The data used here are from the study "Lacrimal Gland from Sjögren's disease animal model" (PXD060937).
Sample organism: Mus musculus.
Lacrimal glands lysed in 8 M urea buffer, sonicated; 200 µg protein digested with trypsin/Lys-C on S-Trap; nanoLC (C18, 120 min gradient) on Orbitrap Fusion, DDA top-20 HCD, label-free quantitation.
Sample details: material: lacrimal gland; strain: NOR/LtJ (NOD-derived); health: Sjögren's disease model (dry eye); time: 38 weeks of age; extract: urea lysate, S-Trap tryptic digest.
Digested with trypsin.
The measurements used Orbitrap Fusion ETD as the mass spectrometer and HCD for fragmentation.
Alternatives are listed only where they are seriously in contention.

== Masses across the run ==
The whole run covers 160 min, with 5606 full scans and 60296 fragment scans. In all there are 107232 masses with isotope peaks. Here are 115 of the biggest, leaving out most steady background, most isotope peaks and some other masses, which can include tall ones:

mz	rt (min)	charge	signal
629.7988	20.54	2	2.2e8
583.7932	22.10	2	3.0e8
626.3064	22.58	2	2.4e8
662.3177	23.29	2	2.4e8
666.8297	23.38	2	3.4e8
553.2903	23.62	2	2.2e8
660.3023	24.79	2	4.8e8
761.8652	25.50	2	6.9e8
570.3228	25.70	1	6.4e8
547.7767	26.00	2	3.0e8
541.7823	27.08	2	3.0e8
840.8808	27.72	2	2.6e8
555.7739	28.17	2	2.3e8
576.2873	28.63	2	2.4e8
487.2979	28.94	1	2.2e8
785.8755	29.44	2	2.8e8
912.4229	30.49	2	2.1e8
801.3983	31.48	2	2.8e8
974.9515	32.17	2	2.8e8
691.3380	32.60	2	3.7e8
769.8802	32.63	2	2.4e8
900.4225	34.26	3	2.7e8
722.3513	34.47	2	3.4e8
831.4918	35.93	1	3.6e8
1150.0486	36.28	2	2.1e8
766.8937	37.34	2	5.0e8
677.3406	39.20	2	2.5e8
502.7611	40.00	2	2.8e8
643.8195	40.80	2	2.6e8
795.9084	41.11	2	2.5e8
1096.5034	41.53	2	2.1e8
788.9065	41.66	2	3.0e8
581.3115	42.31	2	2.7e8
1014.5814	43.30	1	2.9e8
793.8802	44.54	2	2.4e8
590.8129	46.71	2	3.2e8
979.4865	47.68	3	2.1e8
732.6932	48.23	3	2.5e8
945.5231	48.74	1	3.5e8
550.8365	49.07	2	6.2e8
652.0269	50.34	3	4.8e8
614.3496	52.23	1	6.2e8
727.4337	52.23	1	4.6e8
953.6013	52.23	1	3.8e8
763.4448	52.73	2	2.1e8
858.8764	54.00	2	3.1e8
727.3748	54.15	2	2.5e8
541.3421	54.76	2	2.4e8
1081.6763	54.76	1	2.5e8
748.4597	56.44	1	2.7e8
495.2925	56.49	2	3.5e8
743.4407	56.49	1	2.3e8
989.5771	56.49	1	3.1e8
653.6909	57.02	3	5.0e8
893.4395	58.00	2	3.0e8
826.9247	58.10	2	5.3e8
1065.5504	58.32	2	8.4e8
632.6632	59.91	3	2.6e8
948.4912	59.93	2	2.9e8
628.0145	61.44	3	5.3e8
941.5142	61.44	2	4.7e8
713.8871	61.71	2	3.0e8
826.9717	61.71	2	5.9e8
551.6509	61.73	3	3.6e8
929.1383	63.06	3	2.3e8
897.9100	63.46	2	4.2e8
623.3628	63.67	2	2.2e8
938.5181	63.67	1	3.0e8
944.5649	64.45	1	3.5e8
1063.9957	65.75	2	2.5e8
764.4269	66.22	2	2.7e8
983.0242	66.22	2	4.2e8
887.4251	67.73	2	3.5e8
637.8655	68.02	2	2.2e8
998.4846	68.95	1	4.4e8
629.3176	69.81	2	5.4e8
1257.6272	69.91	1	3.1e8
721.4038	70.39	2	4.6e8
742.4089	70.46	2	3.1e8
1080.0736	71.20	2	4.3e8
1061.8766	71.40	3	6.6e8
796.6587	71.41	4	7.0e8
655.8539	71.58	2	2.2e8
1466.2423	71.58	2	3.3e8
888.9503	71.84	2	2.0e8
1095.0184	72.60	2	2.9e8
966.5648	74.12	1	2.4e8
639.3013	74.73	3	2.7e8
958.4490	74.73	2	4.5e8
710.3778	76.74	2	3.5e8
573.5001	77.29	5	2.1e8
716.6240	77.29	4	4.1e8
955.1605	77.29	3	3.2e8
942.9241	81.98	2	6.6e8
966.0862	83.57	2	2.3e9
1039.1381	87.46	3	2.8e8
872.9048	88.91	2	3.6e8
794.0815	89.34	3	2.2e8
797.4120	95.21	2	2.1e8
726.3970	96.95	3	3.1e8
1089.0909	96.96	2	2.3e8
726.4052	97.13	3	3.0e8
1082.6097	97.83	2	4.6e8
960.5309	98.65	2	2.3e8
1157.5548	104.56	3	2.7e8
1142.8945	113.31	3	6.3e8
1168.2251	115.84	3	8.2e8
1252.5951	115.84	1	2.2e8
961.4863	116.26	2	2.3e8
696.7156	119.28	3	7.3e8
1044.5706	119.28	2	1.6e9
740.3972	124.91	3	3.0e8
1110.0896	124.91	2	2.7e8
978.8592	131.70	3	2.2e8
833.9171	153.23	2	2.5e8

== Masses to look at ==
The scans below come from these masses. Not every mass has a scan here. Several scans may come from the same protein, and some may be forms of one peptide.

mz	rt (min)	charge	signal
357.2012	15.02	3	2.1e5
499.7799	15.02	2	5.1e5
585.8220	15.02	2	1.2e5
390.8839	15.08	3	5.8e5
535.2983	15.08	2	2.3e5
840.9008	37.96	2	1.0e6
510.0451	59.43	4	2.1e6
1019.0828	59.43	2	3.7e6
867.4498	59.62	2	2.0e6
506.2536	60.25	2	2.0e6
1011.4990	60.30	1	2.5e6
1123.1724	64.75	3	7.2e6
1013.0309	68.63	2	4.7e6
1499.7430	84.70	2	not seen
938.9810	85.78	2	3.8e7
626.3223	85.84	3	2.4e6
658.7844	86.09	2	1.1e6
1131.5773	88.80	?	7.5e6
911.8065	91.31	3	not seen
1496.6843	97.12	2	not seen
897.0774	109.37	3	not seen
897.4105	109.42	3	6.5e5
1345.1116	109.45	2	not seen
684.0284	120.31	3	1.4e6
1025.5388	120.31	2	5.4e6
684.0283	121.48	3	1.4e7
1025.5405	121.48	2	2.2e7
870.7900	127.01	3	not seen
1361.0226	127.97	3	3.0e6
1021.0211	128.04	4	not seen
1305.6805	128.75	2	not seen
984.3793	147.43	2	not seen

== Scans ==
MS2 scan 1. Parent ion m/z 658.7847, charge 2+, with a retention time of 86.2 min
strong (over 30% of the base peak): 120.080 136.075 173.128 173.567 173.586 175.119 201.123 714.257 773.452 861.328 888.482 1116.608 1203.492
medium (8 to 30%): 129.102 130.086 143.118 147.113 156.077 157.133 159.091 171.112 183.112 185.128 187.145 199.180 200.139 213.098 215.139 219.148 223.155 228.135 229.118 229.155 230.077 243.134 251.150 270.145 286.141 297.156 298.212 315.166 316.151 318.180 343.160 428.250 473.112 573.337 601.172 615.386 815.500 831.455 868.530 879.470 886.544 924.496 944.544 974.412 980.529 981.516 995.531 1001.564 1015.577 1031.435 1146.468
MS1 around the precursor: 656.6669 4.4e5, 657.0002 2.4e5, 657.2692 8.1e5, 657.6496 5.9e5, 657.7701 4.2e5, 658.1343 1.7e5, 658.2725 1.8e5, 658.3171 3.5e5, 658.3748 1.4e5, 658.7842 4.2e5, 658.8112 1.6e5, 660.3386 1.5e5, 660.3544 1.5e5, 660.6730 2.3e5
Sequences that fit:
* LGDGLFLQC(+45.99)C(+45.99)R | 99%
From: Isocitrate dehydrogenase [NAD] subunit gamma 1, mitochondrial (Idh3g, P70404)
Peak annotations: 861.33 [y6] | 120.08 [F immonium] | 714.26 [y5] | 175.12 [y1] | 1203.49 [y10] | 1031.44 [y8] | 601.17 [y4] | 343.16 [b4] | 315.17 [a4] | 974.41 [y7] | 286.14 [b3] | 473.11 [y3] | 318.18 [internal-GLF] | 171.11 [b2] | 1146.47 [y9] | 143.12 [a2] | 230.08 [internal-GDG]

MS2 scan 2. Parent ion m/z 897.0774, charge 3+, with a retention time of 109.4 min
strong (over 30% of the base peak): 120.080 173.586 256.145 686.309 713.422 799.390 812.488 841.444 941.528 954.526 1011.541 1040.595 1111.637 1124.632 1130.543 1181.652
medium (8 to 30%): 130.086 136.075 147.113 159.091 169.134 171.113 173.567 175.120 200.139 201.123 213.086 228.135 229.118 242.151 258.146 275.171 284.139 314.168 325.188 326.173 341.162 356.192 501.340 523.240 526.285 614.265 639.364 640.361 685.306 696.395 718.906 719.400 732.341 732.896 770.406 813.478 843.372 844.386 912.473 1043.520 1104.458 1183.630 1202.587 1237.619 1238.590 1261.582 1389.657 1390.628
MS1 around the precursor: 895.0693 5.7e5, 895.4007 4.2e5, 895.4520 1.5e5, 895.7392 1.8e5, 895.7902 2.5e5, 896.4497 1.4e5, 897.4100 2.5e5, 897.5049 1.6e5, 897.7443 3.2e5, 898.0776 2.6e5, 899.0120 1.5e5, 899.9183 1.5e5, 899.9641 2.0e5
Sequences that fit:
* NLQDNFQEDPVQMSMIIYNC(+45.99)LK | 99%
From: Signal transducer and activator of transcription 1 (Stat1, P42225)
Peak annotations: 686.31 [y5] | 120.08 [F immonium] | 1130.54 [y9] | 799.39 [y6] | 912.47 [y7] | 523.24 [y4] | 136.08 [Y immonium] | 1104.46 [b9] | 228.14 [b2] | 200.14 [a2] | 325.19 [internal-PVQ] | 356.19 [b3] | 1261.58 [y10] | 147.11 [y1] | 1043.52 [y8] | 1389.66 [y11] | 130.09 [y1-17] | 843.37 [b7-17] | 732.34 [b6]

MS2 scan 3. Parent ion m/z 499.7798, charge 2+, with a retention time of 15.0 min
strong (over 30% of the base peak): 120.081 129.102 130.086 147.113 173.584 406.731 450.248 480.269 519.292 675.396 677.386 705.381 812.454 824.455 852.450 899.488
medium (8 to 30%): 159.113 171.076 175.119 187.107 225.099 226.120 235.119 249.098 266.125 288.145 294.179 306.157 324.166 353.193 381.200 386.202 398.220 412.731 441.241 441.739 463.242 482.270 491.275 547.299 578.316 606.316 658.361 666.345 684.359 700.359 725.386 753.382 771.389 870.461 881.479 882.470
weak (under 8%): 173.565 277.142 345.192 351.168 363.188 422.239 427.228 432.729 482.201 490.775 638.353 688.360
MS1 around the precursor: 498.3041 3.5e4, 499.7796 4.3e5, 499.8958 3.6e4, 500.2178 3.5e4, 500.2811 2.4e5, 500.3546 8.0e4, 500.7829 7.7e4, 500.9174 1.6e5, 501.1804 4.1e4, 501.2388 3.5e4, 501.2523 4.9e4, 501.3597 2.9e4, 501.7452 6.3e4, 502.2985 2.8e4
Sequences that fit:
* VSHRPGAFK | 99%
From: Myeloid-derived growth factor (Mydgf, Q9CPT4)
Peak annotations: 450.25 [y8^2+] | 147.11 [y1] | 129.10 [y1-18] | 406.73 [y7^2+] | 824.46 [a8] | 812.45 [y7] | 519.29 [y5] | 705.38 [b7] | 899.49 [y8] | 130.09 [y1-17] | 675.40 [y6] | 852.45 [b8] | 480.27 [b4] | 120.08 [F immonium] | 677.39 [a7] | 294.18 [y2] | 159.11 [a2] | 226.12 [internal-PGA] | 381.20 [internal-SHR] | 398.22 [y7-17^2+] | 353.19 [b7^2+] | 187.11 [b2] | 306.16 [b3-18] | 441.74 [y8-17^2+] | 225.10 [internal-SH] | 441.24 [y8-18^2+] | 881.48 [y8-18] | 463.24 [b4-17] | 324.17 [b3] | 363.19 [internal-SHR-18] | 490.78 [prec-18^2+] | 688.36 [b7-17] | 422.24 [y4]

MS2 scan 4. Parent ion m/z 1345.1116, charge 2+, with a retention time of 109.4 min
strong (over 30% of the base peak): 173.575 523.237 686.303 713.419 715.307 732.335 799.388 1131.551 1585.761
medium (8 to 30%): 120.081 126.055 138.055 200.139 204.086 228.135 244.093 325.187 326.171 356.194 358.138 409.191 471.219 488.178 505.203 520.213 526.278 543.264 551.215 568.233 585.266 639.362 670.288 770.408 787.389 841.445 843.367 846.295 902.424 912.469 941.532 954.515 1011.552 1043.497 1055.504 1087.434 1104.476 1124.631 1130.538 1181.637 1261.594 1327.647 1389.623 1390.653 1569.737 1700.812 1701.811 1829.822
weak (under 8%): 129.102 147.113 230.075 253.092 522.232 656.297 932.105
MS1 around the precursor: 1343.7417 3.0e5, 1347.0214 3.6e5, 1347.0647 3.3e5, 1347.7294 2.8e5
The same neutral mass as scan 2, at another charge and at about the same time. Shared peaks include that scan's y1, y4, y5, y6, y7, y8, y9 and y10.
Sequences that fit:
* NLQDNFQEDPVQMSMIIYNC(+45.99)LK | 99%
From: Signal transducer and activator of transcription 1 (Stat1, P42225)
Peak annotations: 686.30 [y5] | 1585.76 [y13] | 799.39 [y6] | 715.31 [b6-17] | 1131.55 [y9 isotope] | 732.34 [b6] | 523.24 [y4] | 1130.54 [y9] | 912.47 [y7] | 1389.62 [y11] | 1261.59 [y10] | 200.14 [a2] | 1701.81 [y14 isotope] | 1043.50 [y8] | 409.19 [y3] | 356.19 [b3] | 585.27 [b5] | 505.20 [internal-QDNF] | 228.14 [b2] | 1700.81 [y14] | 843.37 [b7-17] | 358.14 [internal-QDN] | 1104.48 [b9] | 325.19 [internal-PVQ] | 120.08 [F immonium] | 568.23 [b5-17] | 543.26 [internal-PVQMS] | 1829.82 [y15] | 244.09 [internal-QD] | 1087.43 [b9-17] | 471.22 [b4] | 147.11 [y1] | 129.10 [y1-18] | 230.08 [internal-DN]

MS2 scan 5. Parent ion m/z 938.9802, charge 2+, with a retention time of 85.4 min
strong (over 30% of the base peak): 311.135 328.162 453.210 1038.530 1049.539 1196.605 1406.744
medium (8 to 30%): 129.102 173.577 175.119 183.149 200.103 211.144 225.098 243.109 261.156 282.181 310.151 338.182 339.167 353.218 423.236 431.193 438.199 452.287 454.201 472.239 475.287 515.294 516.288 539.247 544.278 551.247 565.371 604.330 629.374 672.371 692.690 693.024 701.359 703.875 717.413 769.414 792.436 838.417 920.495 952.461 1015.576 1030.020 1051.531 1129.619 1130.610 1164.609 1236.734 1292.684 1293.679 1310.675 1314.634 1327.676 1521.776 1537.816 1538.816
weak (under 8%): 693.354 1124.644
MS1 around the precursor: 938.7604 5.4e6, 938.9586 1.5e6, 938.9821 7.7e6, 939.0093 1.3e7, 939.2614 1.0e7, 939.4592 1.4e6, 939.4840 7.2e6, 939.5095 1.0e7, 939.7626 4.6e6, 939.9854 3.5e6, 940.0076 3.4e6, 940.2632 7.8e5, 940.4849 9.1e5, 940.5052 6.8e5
Sequences that fit:
* QNLDPLFEQYINNLR | 99%
From: Keratin, type II cytoskeletal 5 (Krt5, Q922U2) (or a close relative), a common contaminant
Peak annotations: 1406.74 [y11] | 1196.61 [y9] | 1049.54 [y8] | 453.21 [b4-18] | 920.50 [y7] | 1521.78 [y12] | 516.29 [y4] | 243.11 [b2] | 792.44 [y6] | 629.37 [y5] | 339.17 [b3-17] | 225.10 [b2-18] | 175.12 [y1] | 703.88 [y11^2+] | 551.25 [b5-17] | 338.18 [b3-18]

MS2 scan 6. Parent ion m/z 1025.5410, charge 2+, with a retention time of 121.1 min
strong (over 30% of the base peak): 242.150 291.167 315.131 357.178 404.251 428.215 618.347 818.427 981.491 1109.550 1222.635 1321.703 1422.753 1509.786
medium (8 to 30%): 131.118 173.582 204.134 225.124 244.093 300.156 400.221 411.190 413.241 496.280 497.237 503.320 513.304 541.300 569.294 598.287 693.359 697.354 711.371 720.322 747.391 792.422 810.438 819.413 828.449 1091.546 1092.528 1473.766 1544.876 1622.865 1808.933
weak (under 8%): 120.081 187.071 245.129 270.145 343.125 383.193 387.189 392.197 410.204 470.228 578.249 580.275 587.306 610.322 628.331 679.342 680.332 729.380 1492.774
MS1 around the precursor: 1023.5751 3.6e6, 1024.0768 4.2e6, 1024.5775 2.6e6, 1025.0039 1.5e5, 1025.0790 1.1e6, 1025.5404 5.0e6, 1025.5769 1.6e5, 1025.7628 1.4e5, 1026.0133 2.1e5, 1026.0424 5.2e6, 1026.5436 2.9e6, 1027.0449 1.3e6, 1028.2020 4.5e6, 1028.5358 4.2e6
Sequences that fit:
* IQDALSTVLQYAEDVLSGK | 99%
From: Eukaryotic translation initiation factor 3 subunit F (Eif3f, Q9DCH4)
Peak annotations: 1222.64 [y11] | 1509.79 [y14] | 428.22 [b4] | 981.49 [y9] | 357.18 [b3] | 242.15 [b2] | 818.43 [y8] | 291.17 [y3] | 1109.55 [y10] | 404.25 [y4] | 1422.75 [y13] | 315.13 [internal-QDA] | 1321.70 [y12] | 618.35 [y6] | 747.39 [y7] | 1092.53 [y10-17] | 300.16 [internal-DAL] | 503.32 [y5] | 244.09 [internal-QD] | 541.30 [b5] | 411.19 [b4-17] | 1622.87 [y15] | 513.30 [a5] | 810.44 [b8-18] | 204.13 [y2] | 400.22 [a4] | 1808.93 [y17] | 225.12 [b2-17] | 828.45 [b8] | 1091.55 [y10-18] | 711.37 [b7-18] | 610.32 [b6-18] | 410.20 [b4-18] | 187.07 [internal-DA] | 729.38 [b7] | 387.19 [internal-DALS] | 628.33 [b6]

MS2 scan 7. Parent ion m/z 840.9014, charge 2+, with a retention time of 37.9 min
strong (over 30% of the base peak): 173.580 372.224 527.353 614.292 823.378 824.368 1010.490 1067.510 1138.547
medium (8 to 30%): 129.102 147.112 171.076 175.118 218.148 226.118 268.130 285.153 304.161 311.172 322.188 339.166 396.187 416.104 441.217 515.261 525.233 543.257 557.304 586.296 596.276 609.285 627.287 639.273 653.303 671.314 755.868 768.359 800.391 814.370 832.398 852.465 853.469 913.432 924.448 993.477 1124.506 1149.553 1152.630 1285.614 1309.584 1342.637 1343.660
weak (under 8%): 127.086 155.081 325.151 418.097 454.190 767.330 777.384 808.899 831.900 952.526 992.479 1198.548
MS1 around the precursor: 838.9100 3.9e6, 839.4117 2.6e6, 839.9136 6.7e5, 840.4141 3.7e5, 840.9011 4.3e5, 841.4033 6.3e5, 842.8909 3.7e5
Sequences that fit: not identified

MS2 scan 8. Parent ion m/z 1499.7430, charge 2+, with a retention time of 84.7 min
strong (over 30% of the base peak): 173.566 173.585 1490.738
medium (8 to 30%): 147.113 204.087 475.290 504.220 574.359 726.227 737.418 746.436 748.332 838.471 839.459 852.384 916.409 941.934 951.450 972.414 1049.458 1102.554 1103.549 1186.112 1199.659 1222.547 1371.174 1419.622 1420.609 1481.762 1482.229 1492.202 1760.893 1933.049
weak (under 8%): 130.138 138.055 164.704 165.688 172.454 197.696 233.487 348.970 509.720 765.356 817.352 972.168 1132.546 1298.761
Sequences that fit:
* QELEQHSVDTASTSDAVTFITYVQSLK as its M+1 isotope | 90%
From: Cytoplasmic dynein 1 heavy chain 1 (Dync1h1, Q9JHU4)
Peak annotations: 1490.74 [prec-17^2+] | 838.47 [y7] | 475.29 [y4] | 1199.66 [y10] | 1049.46 [b9-17] | 737.42 [y6] | 941.93 [b18-17^2+] | 951.45 [b8] | 574.36 [y5] | 852.38 [b7] | 147.11 [y1] | 748.33 [b6-17] | 765.36 [b6] | 1298.76 [y11]

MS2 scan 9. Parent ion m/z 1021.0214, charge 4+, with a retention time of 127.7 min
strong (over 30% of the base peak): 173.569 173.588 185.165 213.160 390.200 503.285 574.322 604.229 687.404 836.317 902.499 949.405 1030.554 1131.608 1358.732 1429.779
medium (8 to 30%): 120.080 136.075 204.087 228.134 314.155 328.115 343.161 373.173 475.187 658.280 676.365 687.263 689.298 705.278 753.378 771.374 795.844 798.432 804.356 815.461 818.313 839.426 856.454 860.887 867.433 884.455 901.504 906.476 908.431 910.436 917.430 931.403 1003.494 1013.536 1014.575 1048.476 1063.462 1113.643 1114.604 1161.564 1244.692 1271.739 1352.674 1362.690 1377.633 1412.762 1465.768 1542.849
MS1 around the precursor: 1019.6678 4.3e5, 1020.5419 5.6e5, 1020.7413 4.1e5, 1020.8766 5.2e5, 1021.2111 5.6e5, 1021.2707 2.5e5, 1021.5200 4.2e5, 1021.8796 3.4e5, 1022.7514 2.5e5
Sequences that fit:
* IVPDDFETMLNSNINDLLMVTYLANLTQSQIALNEK | 90%
From: Eukaryotic translation initiation factor 3 subunit F (Eif3f, Q9DCH4)
Peak annotations: 1131.61 [y10] | 574.32 [y5] | 902.50 [y8] | 185.17 [a2] | 390.20 [y3] | 1358.73 [y12] | 503.29 [y4] | 604.23 [internal-PDDFE] | 1429.78 [y13] | 1030.55 [y9] | 687.40 [y6] | 213.16 [b2] | 136.08 [Y immonium] | 815.46 [y7] | 705.28 [internal-PDDFET] | 328.12 [internal-PDD] | 1048.48 [b9] | 1244.69 [y11] | 1161.56 [b10] | 343.16 [internal-IND] | 917.43 [b8] | 1412.76 [y13-17] | 1013.54 [y9-17] | 475.19 [internal-PDDF] | 1542.85 [y14] | 120.08 [F immonium] | 228.13 [internal-LN] | 373.17 [y3-17] | 798.43 [y7-17]

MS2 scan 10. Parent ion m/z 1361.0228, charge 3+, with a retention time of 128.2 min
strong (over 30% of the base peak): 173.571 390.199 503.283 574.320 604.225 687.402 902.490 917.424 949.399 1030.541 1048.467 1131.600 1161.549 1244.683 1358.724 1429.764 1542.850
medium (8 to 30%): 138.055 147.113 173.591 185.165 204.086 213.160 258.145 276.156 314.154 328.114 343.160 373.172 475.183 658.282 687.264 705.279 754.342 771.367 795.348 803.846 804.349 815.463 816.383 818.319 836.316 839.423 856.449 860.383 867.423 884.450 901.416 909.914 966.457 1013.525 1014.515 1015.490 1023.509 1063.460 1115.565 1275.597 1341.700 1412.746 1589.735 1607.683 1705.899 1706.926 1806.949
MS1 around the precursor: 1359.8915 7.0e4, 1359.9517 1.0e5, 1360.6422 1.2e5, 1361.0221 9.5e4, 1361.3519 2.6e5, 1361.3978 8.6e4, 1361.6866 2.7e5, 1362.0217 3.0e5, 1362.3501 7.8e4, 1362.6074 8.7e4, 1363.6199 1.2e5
Same neutral mass as scan 9, in a different charge state. Shared peaks include scan 9's y7, y8, y9, y10, y11, y12, y13 and y14.
Sequences that fit:
* IVPDDFETMLNSNINDLLMVTYLANLTQSQIALNEK | 99%
From: Eukaryotic translation initiation factor 3 subunit F (Eif3f, Q9DCH4)
Peak annotations: 574.32 [y5] | 1131.60 [y10] | 390.20 [y3] | 1358.72 [y12] | 1429.76 [y13] | 902.49 [y8] | 503.28 [y4] | 604.23 [internal-PDDFE] | 1048.47 [b9] | 1542.85 [y14] | 1030.54 [y9] | 687.40 [y6] | 1161.55 [b10] | 1244.68 [y11] | 917.42 [b8] | 328.11 [internal-PDD] | 475.18 [internal-PDDF] | 815.46 [y7] | 816.38 [b7] | 1412.75 [y13-17] | 373.17 [y3-17] | 1705.90 [y15] | 276.16 [y2] | 1806.95 [y16] | 1013.53 [y9-17] | 1341.70 [y12-17] | 258.15 [y2-18] | 1275.60 [b11] | 1589.74 [b14] | 185.17 [a2] | 343.16 [internal-IND] | 213.16 [b2] | 147.11 [y1]

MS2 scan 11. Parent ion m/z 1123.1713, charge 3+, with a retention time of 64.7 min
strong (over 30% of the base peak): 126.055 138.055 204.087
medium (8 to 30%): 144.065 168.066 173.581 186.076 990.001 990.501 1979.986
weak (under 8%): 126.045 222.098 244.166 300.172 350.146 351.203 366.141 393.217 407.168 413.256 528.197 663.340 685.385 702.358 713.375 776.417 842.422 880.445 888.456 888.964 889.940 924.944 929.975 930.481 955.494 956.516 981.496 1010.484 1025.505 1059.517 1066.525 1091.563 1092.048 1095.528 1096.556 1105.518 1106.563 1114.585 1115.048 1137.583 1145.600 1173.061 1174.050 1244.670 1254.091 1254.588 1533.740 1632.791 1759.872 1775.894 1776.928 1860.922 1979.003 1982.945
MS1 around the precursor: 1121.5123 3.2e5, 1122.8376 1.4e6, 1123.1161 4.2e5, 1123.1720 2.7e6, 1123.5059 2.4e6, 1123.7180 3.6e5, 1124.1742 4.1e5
Sequences that fit: none found

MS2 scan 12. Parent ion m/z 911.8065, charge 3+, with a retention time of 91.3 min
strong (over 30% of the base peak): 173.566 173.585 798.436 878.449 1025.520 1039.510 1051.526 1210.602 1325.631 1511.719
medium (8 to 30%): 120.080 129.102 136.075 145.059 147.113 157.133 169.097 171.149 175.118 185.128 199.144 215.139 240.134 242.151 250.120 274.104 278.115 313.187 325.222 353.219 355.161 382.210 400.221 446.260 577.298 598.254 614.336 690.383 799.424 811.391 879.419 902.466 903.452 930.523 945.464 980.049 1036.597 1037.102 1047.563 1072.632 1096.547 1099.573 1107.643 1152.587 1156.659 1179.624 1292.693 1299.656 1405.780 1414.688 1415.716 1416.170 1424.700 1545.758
Sequences that fit:
* SGEC(+45.99)PAALVGGINLLLKPNTSVQFMK | 90%
From: Fatty acid synthase (Fasn, P19096)
Peak annotations: 1051.53 [y9] | 1424.70 [b15-17] | 930.52 [y17^2+] | 120.08 [F immonium] | 274.10 [b3] | 1037.10 [y19^2+ isotope] | 1179.62 [y10] | 1292.69 [y11] | 980.05 [y18^2+] | 129.10 [y1-18] | 1107.64 [y21^2+] | 1405.78 [y12] | 147.11 [y1] | 1036.60 [y19^2+] | 145.06 [b2]
Probably mixed in: ALQSVDNAFGMLMEGLK, 2+, precursor 912.46. Ions: 185.13 [b2] | 313.19 [b3] | 400.22 [b4] | 446.26 [y4] | 577.30 [y5] | 690.38 [y6] | 878.45 [y8] | 1025.52 [y9] | 1096.55 [y10] | 1210.60 [y11] | 1511.72 [y14]

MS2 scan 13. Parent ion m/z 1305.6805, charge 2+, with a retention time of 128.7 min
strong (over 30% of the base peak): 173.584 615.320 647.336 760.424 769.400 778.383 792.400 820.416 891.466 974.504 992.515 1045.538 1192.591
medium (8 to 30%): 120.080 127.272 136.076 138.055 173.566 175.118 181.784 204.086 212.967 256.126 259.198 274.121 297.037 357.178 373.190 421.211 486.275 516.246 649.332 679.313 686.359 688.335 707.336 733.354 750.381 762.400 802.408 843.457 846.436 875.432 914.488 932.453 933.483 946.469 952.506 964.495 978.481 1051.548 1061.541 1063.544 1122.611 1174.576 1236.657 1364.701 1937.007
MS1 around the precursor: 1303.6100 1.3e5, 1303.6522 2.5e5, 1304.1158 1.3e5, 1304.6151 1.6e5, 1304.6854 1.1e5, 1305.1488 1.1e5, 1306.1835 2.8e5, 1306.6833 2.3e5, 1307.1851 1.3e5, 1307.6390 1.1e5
Sequences that fit:
* VGYTPGVLTDATAELAVSLLLTTC(+45.99)R | 90%
From: Glyoxylate reductase/hydroxypyruvate reductase (Grhpr, Q91Z53)
Peak annotations: 952.51 [y8] | 1364.70 [y12] | 1051.55 [y9] | 136.08 [Y immonium] | 1937.01 [y18] | 1122.61 [y10] | 175.12 [y1] | 421.21 [b4]

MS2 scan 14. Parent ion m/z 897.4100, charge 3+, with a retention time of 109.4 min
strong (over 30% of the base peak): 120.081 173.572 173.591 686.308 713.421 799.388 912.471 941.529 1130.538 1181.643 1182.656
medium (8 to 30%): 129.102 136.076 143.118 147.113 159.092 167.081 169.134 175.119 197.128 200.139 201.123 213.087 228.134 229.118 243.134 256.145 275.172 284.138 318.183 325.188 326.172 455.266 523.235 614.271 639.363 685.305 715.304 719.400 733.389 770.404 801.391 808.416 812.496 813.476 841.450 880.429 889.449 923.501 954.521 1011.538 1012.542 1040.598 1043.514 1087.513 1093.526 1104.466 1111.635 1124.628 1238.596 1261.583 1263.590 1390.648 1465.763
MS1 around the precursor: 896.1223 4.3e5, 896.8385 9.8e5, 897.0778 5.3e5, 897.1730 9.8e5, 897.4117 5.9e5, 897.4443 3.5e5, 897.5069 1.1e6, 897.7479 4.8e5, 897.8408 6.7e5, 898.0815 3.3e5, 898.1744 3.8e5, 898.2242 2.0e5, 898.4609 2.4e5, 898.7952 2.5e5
Sequences that fit:
* NLQDNFQEDPVQMSMIIYNC(+45.99)LK as its M+1 isotope | 90%
From: Signal transducer and activator of transcription 1 (Stat1, P42225)
Peak annotations: 686.31 [y5] | 799.39 [y6] | 120.08 [F immonium] | 912.47 [y7] | 1130.54 [y9] | 325.19 [internal-PVQ] | 136.08 [Y immonium] | 200.14 [a2] | 1104.47 [b9] | 523.24 [y4] | 228.13 [b2] | 129.10 [y1-18] | 1043.51 [y8] | 147.11 [y1] | 1261.58 [y10] | 715.30 [b6-17]

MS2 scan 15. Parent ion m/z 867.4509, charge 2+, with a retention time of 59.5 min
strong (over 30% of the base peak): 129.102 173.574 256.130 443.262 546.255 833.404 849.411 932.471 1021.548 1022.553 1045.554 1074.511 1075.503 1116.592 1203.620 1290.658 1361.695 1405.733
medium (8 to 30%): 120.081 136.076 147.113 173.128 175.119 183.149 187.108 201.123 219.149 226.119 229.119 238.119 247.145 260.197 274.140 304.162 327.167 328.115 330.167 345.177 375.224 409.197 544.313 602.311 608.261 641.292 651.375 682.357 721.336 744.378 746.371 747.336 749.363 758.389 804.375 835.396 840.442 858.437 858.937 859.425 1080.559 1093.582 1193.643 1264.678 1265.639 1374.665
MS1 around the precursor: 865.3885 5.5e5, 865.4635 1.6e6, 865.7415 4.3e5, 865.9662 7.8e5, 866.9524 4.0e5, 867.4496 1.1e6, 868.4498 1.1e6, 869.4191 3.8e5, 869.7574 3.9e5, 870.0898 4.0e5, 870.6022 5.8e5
Sequences that fit:
* VSSVASSALVSSLHMMK | 99%
From: Coatomer subunit gamma-2 (Copg2, Q9QXK3)
Peak annotations: 1290.66 [y12] | 833.40 [y7] | 1361.70 [y13] | 1203.62 [y11] | 256.13 [b3-18] | 932.47 [y8] | 129.10 [y1-18] | 1045.55 [y9] | 546.26 [y4] | 1116.59 [y10] | 147.11 [y1] | 858.94 [prec-17^2+] | 345.18 [internal-SSVA] | 187.11 [b2] | 274.14 [b3] | 746.37 [y6] | 409.20 [y3] | 602.31 [y11^2+]

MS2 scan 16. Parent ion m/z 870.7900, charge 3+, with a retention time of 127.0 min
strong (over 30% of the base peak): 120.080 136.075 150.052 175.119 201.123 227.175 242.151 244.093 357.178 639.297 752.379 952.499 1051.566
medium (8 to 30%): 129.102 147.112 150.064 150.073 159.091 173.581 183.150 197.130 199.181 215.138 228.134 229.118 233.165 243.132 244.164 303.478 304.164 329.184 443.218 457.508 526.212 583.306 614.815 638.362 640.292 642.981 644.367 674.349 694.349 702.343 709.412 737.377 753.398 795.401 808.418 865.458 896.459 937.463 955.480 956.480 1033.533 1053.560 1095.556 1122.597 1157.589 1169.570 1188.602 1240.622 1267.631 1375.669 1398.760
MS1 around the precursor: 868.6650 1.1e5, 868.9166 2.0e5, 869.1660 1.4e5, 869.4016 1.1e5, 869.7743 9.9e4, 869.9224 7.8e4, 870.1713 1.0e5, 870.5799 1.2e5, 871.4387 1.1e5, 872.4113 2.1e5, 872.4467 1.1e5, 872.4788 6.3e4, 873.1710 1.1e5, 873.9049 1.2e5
Same neutral mass as scan 13, in a different charge state, but 2 min earlier. Shared peaks include that scan's y1, y8, y9 and y10.
Sequences that fit:
* VGYTPGVLTDATAELAVSLLLTTC(+45.99)R | 90%
From: Glyoxylate reductase/hydroxypyruvate reductase (Grhpr, Q91Z53)
Peak annotations: 952.50 [y8] | 136.08 [Y immonium] | 639.30 [y5] | 1051.57 [y9] | 175.12 [y1] | 752.38 [y6] | 865.46 [y7] | 1375.67 [b14] | 674.35 [b7] | 1122.60 [y10] | 526.21 [y4] | 1157.59 [b12-18] | 129.10 [a2] | 583.31 [internal-PGVLTD]

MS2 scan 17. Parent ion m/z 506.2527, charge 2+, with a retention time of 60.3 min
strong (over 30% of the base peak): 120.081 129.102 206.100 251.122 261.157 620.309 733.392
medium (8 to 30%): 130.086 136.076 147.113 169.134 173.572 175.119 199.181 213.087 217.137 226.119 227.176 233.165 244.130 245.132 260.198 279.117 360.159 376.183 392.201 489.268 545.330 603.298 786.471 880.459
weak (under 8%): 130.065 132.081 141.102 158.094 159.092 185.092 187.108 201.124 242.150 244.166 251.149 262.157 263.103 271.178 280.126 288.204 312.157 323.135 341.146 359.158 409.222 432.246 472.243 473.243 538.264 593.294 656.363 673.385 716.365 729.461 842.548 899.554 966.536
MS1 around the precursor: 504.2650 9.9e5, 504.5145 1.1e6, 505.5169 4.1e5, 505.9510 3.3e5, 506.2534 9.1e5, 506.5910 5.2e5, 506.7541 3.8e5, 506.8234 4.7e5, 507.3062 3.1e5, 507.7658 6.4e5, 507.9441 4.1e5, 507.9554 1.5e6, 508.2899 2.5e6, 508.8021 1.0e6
Sequences that fit:
* MFLMLDNK | 99%
From: Signal transducer and activator of transcription 1 (Stat1, P42225)
Peak annotations: 251.12 [a2] | 733.39 [y6] | 261.16 [y2] | 120.08 [F immonium] | 620.31 [y5] | 129.10 [y1-18] | 279.12 [b2] | 489.27 [y4] | 376.18 [y3] | 880.46 [y7] | 245.13 [internal-LM] | 147.11 [y1] | 217.14 [internal-LM-28] | 392.20 [b3] | 360.16 [internal-MLD] | 130.09 [y1-17] | 244.13 [y2-17] | 359.16 [y3-17] | 473.24 [internal-LMLD] | 716.37 [y6-17] | 472.24 [y4-17]

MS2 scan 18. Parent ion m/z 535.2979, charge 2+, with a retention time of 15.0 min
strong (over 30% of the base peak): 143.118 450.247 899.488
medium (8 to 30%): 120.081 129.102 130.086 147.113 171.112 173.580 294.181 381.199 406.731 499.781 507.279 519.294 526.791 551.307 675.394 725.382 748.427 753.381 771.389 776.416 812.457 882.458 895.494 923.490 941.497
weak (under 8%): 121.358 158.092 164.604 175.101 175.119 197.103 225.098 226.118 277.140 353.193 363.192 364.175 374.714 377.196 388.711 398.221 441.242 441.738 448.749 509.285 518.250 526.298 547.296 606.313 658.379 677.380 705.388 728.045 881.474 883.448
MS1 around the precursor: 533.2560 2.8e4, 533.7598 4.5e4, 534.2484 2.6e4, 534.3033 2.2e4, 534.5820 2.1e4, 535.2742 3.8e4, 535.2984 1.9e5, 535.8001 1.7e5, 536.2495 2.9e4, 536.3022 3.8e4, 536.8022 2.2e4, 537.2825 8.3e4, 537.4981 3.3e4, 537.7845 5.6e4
Compared with scan 3, this peptide measures about 71.04 Da heavier. The peaks in common include that scan's y1, y2, y5, y6, y7, y7^2+, y8 and y8^2+. Moved by the same mass, divided by the ion's charge: scan 3's b4 to 551.31 (b5 here), b7 to 776.42 (b8 here), b7^2+ to 388.71 (b8^2+ here), b8 to 923.49 (b9 here).
Sequences that fit:
* AVSHRPGAFK | 99%
From: Myeloid-derived growth factor (Mydgf, Q9CPT4)
Peak annotations: 899.49 [y8] | 143.12 [a2] | 450.25 [y8^2+] | 147.11 [y1] | 129.10 [y1-18] | 519.29 [y5] | 171.11 [b2] | 812.46 [y7] | 895.49 [a9] | 675.39 [y6] | 776.42 [b8] | 130.09 [y1-17] | 551.31 [b5] | 923.49 [b9] | 120.08 [F immonium] | 381.20 [internal-SHR] | 882.46 [y8-17] | 406.73 [y7^2+] | 499.78 [y9^2+] | 748.43 [a8] | 526.79 [prec-17^2+] | 294.18 [y2] | 881.47 [y8-18] | 526.30 [prec-18^2+] | 225.10 [internal-SH] | 226.12 [internal-PGA] | 441.74 [y8-17^2+] | 658.38 [y6-17] | 377.20 [b4-18] | 705.39 [b7] | 388.71 [b8^2+] | 441.24 [y8-18^2+] | 398.22 [y7-17^2+] | 363.19 [internal-SHR-18] | 353.19 [b7^2+] | 197.10 [internal-SH-28]

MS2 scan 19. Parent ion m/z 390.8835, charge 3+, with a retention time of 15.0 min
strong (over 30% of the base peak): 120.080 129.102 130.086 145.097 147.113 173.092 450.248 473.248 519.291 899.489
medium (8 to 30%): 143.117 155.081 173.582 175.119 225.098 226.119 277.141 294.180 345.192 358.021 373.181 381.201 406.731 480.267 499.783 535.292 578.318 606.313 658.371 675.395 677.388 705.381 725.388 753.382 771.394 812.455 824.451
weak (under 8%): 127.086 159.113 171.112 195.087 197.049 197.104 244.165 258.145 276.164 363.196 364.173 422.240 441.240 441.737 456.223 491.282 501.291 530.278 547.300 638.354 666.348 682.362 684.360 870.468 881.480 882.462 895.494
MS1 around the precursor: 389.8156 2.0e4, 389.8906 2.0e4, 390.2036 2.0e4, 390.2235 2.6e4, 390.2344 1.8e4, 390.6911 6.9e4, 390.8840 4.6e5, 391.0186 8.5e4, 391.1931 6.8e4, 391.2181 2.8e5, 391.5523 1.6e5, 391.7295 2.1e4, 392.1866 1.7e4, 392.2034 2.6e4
Relative to scan 18, this peptide measures about 101.05 Da heavier. The two peak together, so the shorter may have broken off the longer in the ion source. The peaks in common include that scan's y2, y5, y6, y7, y7^2+, y8, y8^2+ and y9^2+.
Sequences that fit:
* TAVSHRPGAFK | 99%
From: Myeloid-derived growth factor (Mydgf, Q9CPT4)
Peak annotations: 145.10 [a2] | 129.10 [y1-18] | 147.11 [y1] | 120.08 [F immonium] | 130.09 [y1-17] | 450.25 [y8^2+] | 173.09 [b2] | 899.49 [y8] | 519.29 [y5] | 675.40 [y6] | 143.12 [internal-AV-28] | 406.73 [y7^2+] | 812.46 [y7] | 381.20 [internal-SHR] | 225.10 [internal-SH] | 226.12 [internal-PGA] | 294.18 [y2] | 499.78 [y9^2+] | 535.29 [y10^2+] | 658.37 [y6-17] | 155.08 [b2-18] | 480.27 [internal-VSHR] | 258.15 [internal-AVS] | 882.46 [y8-17] | 441.24 [y8-18^2+] | 422.24 [y4] | 197.10 [internal-SH-28] | 441.74 [y8-17^2+] | 881.48 [y8-18] | 244.17 [a3] | 171.11 [internal-AV]

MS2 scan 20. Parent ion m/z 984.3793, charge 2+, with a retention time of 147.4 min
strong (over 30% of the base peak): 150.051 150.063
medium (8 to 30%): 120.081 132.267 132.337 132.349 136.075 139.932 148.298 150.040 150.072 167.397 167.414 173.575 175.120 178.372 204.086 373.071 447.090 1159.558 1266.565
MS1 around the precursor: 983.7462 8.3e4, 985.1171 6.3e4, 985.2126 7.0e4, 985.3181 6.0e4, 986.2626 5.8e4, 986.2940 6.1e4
Sequences that fit: none found

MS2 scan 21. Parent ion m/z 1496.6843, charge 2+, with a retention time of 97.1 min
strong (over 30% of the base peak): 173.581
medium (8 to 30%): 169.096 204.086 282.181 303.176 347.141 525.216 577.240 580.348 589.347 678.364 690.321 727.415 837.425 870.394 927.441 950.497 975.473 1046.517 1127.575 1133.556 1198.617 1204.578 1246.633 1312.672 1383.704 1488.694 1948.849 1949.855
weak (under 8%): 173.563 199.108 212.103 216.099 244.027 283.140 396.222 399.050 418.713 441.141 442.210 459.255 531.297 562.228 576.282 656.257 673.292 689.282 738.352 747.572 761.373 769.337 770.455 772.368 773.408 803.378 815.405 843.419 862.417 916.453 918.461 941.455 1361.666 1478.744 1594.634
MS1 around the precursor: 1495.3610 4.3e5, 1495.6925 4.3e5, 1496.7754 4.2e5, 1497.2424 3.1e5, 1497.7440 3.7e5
Sequences that fit:
* MNTLLANGEVPGLFEGDEYATLMTQC(+45.99)K as its M+1 isotope | 90%
From: Cytoplasmic dynein 1 heavy chain 1 (Dync1h1, Q9JHU4)
Peak annotations: 1949.86 [y17 isotope] | 1948.85 [y17] | 870.39 [y7] | 347.14 [b3] | 927.44 [b9-17] | 525.22 [y4] | 656.26 [y5] | 442.21 [b4-18] | 769.34 [y6] | 815.41 [b8]

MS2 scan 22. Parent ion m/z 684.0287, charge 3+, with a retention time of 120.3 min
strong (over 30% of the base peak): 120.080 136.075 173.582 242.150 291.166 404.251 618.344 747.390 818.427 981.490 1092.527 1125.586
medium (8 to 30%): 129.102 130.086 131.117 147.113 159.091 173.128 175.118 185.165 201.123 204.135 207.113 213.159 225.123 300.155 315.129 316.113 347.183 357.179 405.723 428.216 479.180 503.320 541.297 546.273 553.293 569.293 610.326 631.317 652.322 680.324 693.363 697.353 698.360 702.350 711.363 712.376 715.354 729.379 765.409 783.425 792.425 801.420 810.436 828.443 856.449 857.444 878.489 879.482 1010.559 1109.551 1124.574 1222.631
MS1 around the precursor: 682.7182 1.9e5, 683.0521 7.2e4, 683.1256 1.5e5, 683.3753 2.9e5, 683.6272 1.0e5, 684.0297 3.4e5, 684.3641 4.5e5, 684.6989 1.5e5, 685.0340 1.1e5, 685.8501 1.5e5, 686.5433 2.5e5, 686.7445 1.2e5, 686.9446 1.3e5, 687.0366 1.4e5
Same neutral mass as scan 6, at another charge. Shared peaks include that scan's y4, y5, y6, y7, y8, y9, y10 and y11.
Sequences that fit:
* IQDALSTVLQYAEDVLSGK | 99%
From: Eukaryotic translation initiation factor 3 subunit F (Eif3f, Q9DCH4)
Peak annotations: 981.49 [y9] | 818.43 [y8] | 136.08 [Y immonium] | 242.15 [b2] | 291.17 [y3] | 747.39 [y7] | 618.34 [y6] | 1092.53 [y10-17] | 404.25 [y4] | 428.22 [b4] | 503.32 [y5] | 711.36 [b7-18] | 1109.55 [y10] | 828.44 [b8] | 357.18 [b3] | 810.44 [b8-18] | 129.10 [y1-18] | 541.30 [b5] | 225.12 [b2-17] | 729.38 [b7] | 300.16 [internal-DAL] | 1222.63 [y11] | 546.27 [y10-18^2+] | 204.14 [y2] | 201.12 [internal-LS] | 147.11 [y1] | 479.18 [internal-YAED] | 316.11 [internal-AED] | 130.09 [y1-17] | 213.16 [internal-VL] | 315.13 [internal-QDA] | 185.17 [internal-VL-28] | 173.13 [internal-LS-28] | 610.33 [b6-18]

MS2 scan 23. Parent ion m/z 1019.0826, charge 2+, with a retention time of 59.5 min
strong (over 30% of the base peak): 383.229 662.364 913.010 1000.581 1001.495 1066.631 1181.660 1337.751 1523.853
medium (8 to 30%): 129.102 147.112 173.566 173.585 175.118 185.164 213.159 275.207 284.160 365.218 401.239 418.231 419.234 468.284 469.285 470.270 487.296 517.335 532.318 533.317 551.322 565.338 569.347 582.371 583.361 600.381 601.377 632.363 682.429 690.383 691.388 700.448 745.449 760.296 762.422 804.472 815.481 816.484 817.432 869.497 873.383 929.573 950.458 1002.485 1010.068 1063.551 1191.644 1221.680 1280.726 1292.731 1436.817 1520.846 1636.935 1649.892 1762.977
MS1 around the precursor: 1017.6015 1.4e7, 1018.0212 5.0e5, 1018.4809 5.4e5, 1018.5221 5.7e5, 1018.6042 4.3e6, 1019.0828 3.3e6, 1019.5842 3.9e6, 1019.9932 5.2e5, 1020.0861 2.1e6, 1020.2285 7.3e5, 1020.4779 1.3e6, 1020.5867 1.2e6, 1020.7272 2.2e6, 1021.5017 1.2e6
Sequences that fit:
* VISTLSVGVDHLALDEIKK | 99%
From: Glyoxylate reductase/hydroxypyruvate reductase (Grhpr, Q91Z53)
Peak annotations: 1337.75 [y12] | 1523.85 [y14] | 1066.63 [y9] | 383.23 [b4-18] | 913.01 [y17^2+] | 1181.66 [y10] | 1436.82 [y13] | 213.16 [b2] | 185.16 [a2] | 129.10 [y1-18] | 816.48 [y7] | 275.21 [y2] | 1010.07 [prec-18^2+] | 401.24 [b4] | 929.57 [y8] | 869.50 [y16^2+] | 1280.73 [y11] | 1762.98 [b17] | 762.42 [y14^2+] | 745.45 [y6] | 1292.73 [b13] | 517.34 [y4] | 1221.68 [b12] | 147.11 [y1] | 1649.89 [b16] | 1520.85 [b15] | 632.36 [y5] | 1636.94 [y15]

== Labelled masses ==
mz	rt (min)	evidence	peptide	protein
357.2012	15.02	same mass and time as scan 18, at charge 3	AVSHRPGAFK	Mydgf
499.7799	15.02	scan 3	VSHRPGAFK	Mydgf
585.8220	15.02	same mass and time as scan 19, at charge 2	TAVSHRPGAFK	Mydgf
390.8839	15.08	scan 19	TAVSHRPGAFK	Mydgf
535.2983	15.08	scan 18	AVSHRPGAFK	Mydgf
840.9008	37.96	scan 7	not assigned	-
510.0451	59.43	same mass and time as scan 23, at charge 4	VISTLSVGVDHLALDEIKK	Grhpr
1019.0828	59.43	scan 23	VISTLSVGVDHLALDEIKK	Grhpr
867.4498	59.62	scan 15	VSSVASSALVSSLHMMK	Copg2
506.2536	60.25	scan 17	MFLMLDNK	Stat1
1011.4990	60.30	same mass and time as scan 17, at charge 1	MFLMLDNK	Stat1
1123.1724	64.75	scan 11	not assigned	-
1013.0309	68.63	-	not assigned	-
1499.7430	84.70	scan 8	QELEQHSVDTASTSDAVTFITYVQSLK as its M+1 isotope	Dync1h1
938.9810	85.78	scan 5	QNLDPLFEQYINNLR	Krt5 (or a close relative), a contaminant
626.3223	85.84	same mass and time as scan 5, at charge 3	QNLDPLFEQYINNLR	Krt5 (or a close relative), a contaminant
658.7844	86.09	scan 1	LGDGLFLQC(+45.99)C(+45.99)R	Idh3g
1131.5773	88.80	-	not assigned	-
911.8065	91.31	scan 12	SGEC(+45.99)PAALVGGINLLLKPNTSVQFMK	Fasn
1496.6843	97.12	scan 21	MNTLLANGEVPGLFEGDEYATLMTQC(+45.99)K as its M+1 isotope	Dync1h1
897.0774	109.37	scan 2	NLQDNFQEDPVQMSMIIYNC(+45.99)LK	Stat1
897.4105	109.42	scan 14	NLQDNFQEDPVQMSMIIYNC(+45.99)LK as its M+1 isotope	Stat1
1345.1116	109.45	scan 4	NLQDNFQEDPVQMSMIIYNC(+45.99)LK	Stat1
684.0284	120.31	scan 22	IQDALSTVLQYAEDVLSGK	Eif3f
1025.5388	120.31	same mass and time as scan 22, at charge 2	IQDALSTVLQYAEDVLSGK	Eif3f
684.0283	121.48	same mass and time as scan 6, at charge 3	IQDALSTVLQYAEDVLSGK	Eif3f
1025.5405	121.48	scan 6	IQDALSTVLQYAEDVLSGK	Eif3f
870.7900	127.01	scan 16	VGYTPGVLTDATAELAVSLLLTTC(+45.99)R	Grhpr
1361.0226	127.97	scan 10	IVPDDFETMLNSNINDLLMVTYLANLTQSQIALNEK	Eif3f
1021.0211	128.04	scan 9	IVPDDFETMLNSNINDLLMVTYLANLTQSQIALNEK	Eif3f
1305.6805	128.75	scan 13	VGYTPGVLTDATAELAVSLLLTTC(+45.99)R	Grhpr
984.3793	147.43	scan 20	not assigned	-

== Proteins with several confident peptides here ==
- Scans 2, 4, 14 and 17: 2 peptides of Signal transducer and activator of transcription 1 (Stat1, P42225). These scans cover residues 89-110 and 202-209 of its 749 residues.
- Scans 3, 18 and 19: 3 peptides of Myeloid-derived growth factor (Mydgf, Q9CPT4). These scans cover residues 139-149 of its 166 residues.
- Scans 6, 9, 10 and 22: 2 peptides of Eukaryotic translation initiation factor 3 subunit F (Eif3f, Q9DCH4). These scans cover residues 283-301 and 322-357 of its 361 residues.
- Scans 8 and 21: 2 peptides of Cytoplasmic dynein 1 heavy chain 1 (Dync1h1, Q9JHU4). These scans cover residues 1149-1175 and 3006-3032 of its 4644 residues.
- Scans 13, 16 and 23: 2 peptides of Glyoxylate reductase/hydroxypyruvate reductase (Grhpr, Q91Z53). These scans cover residues 77-95 and 100-124 of its 328 residues.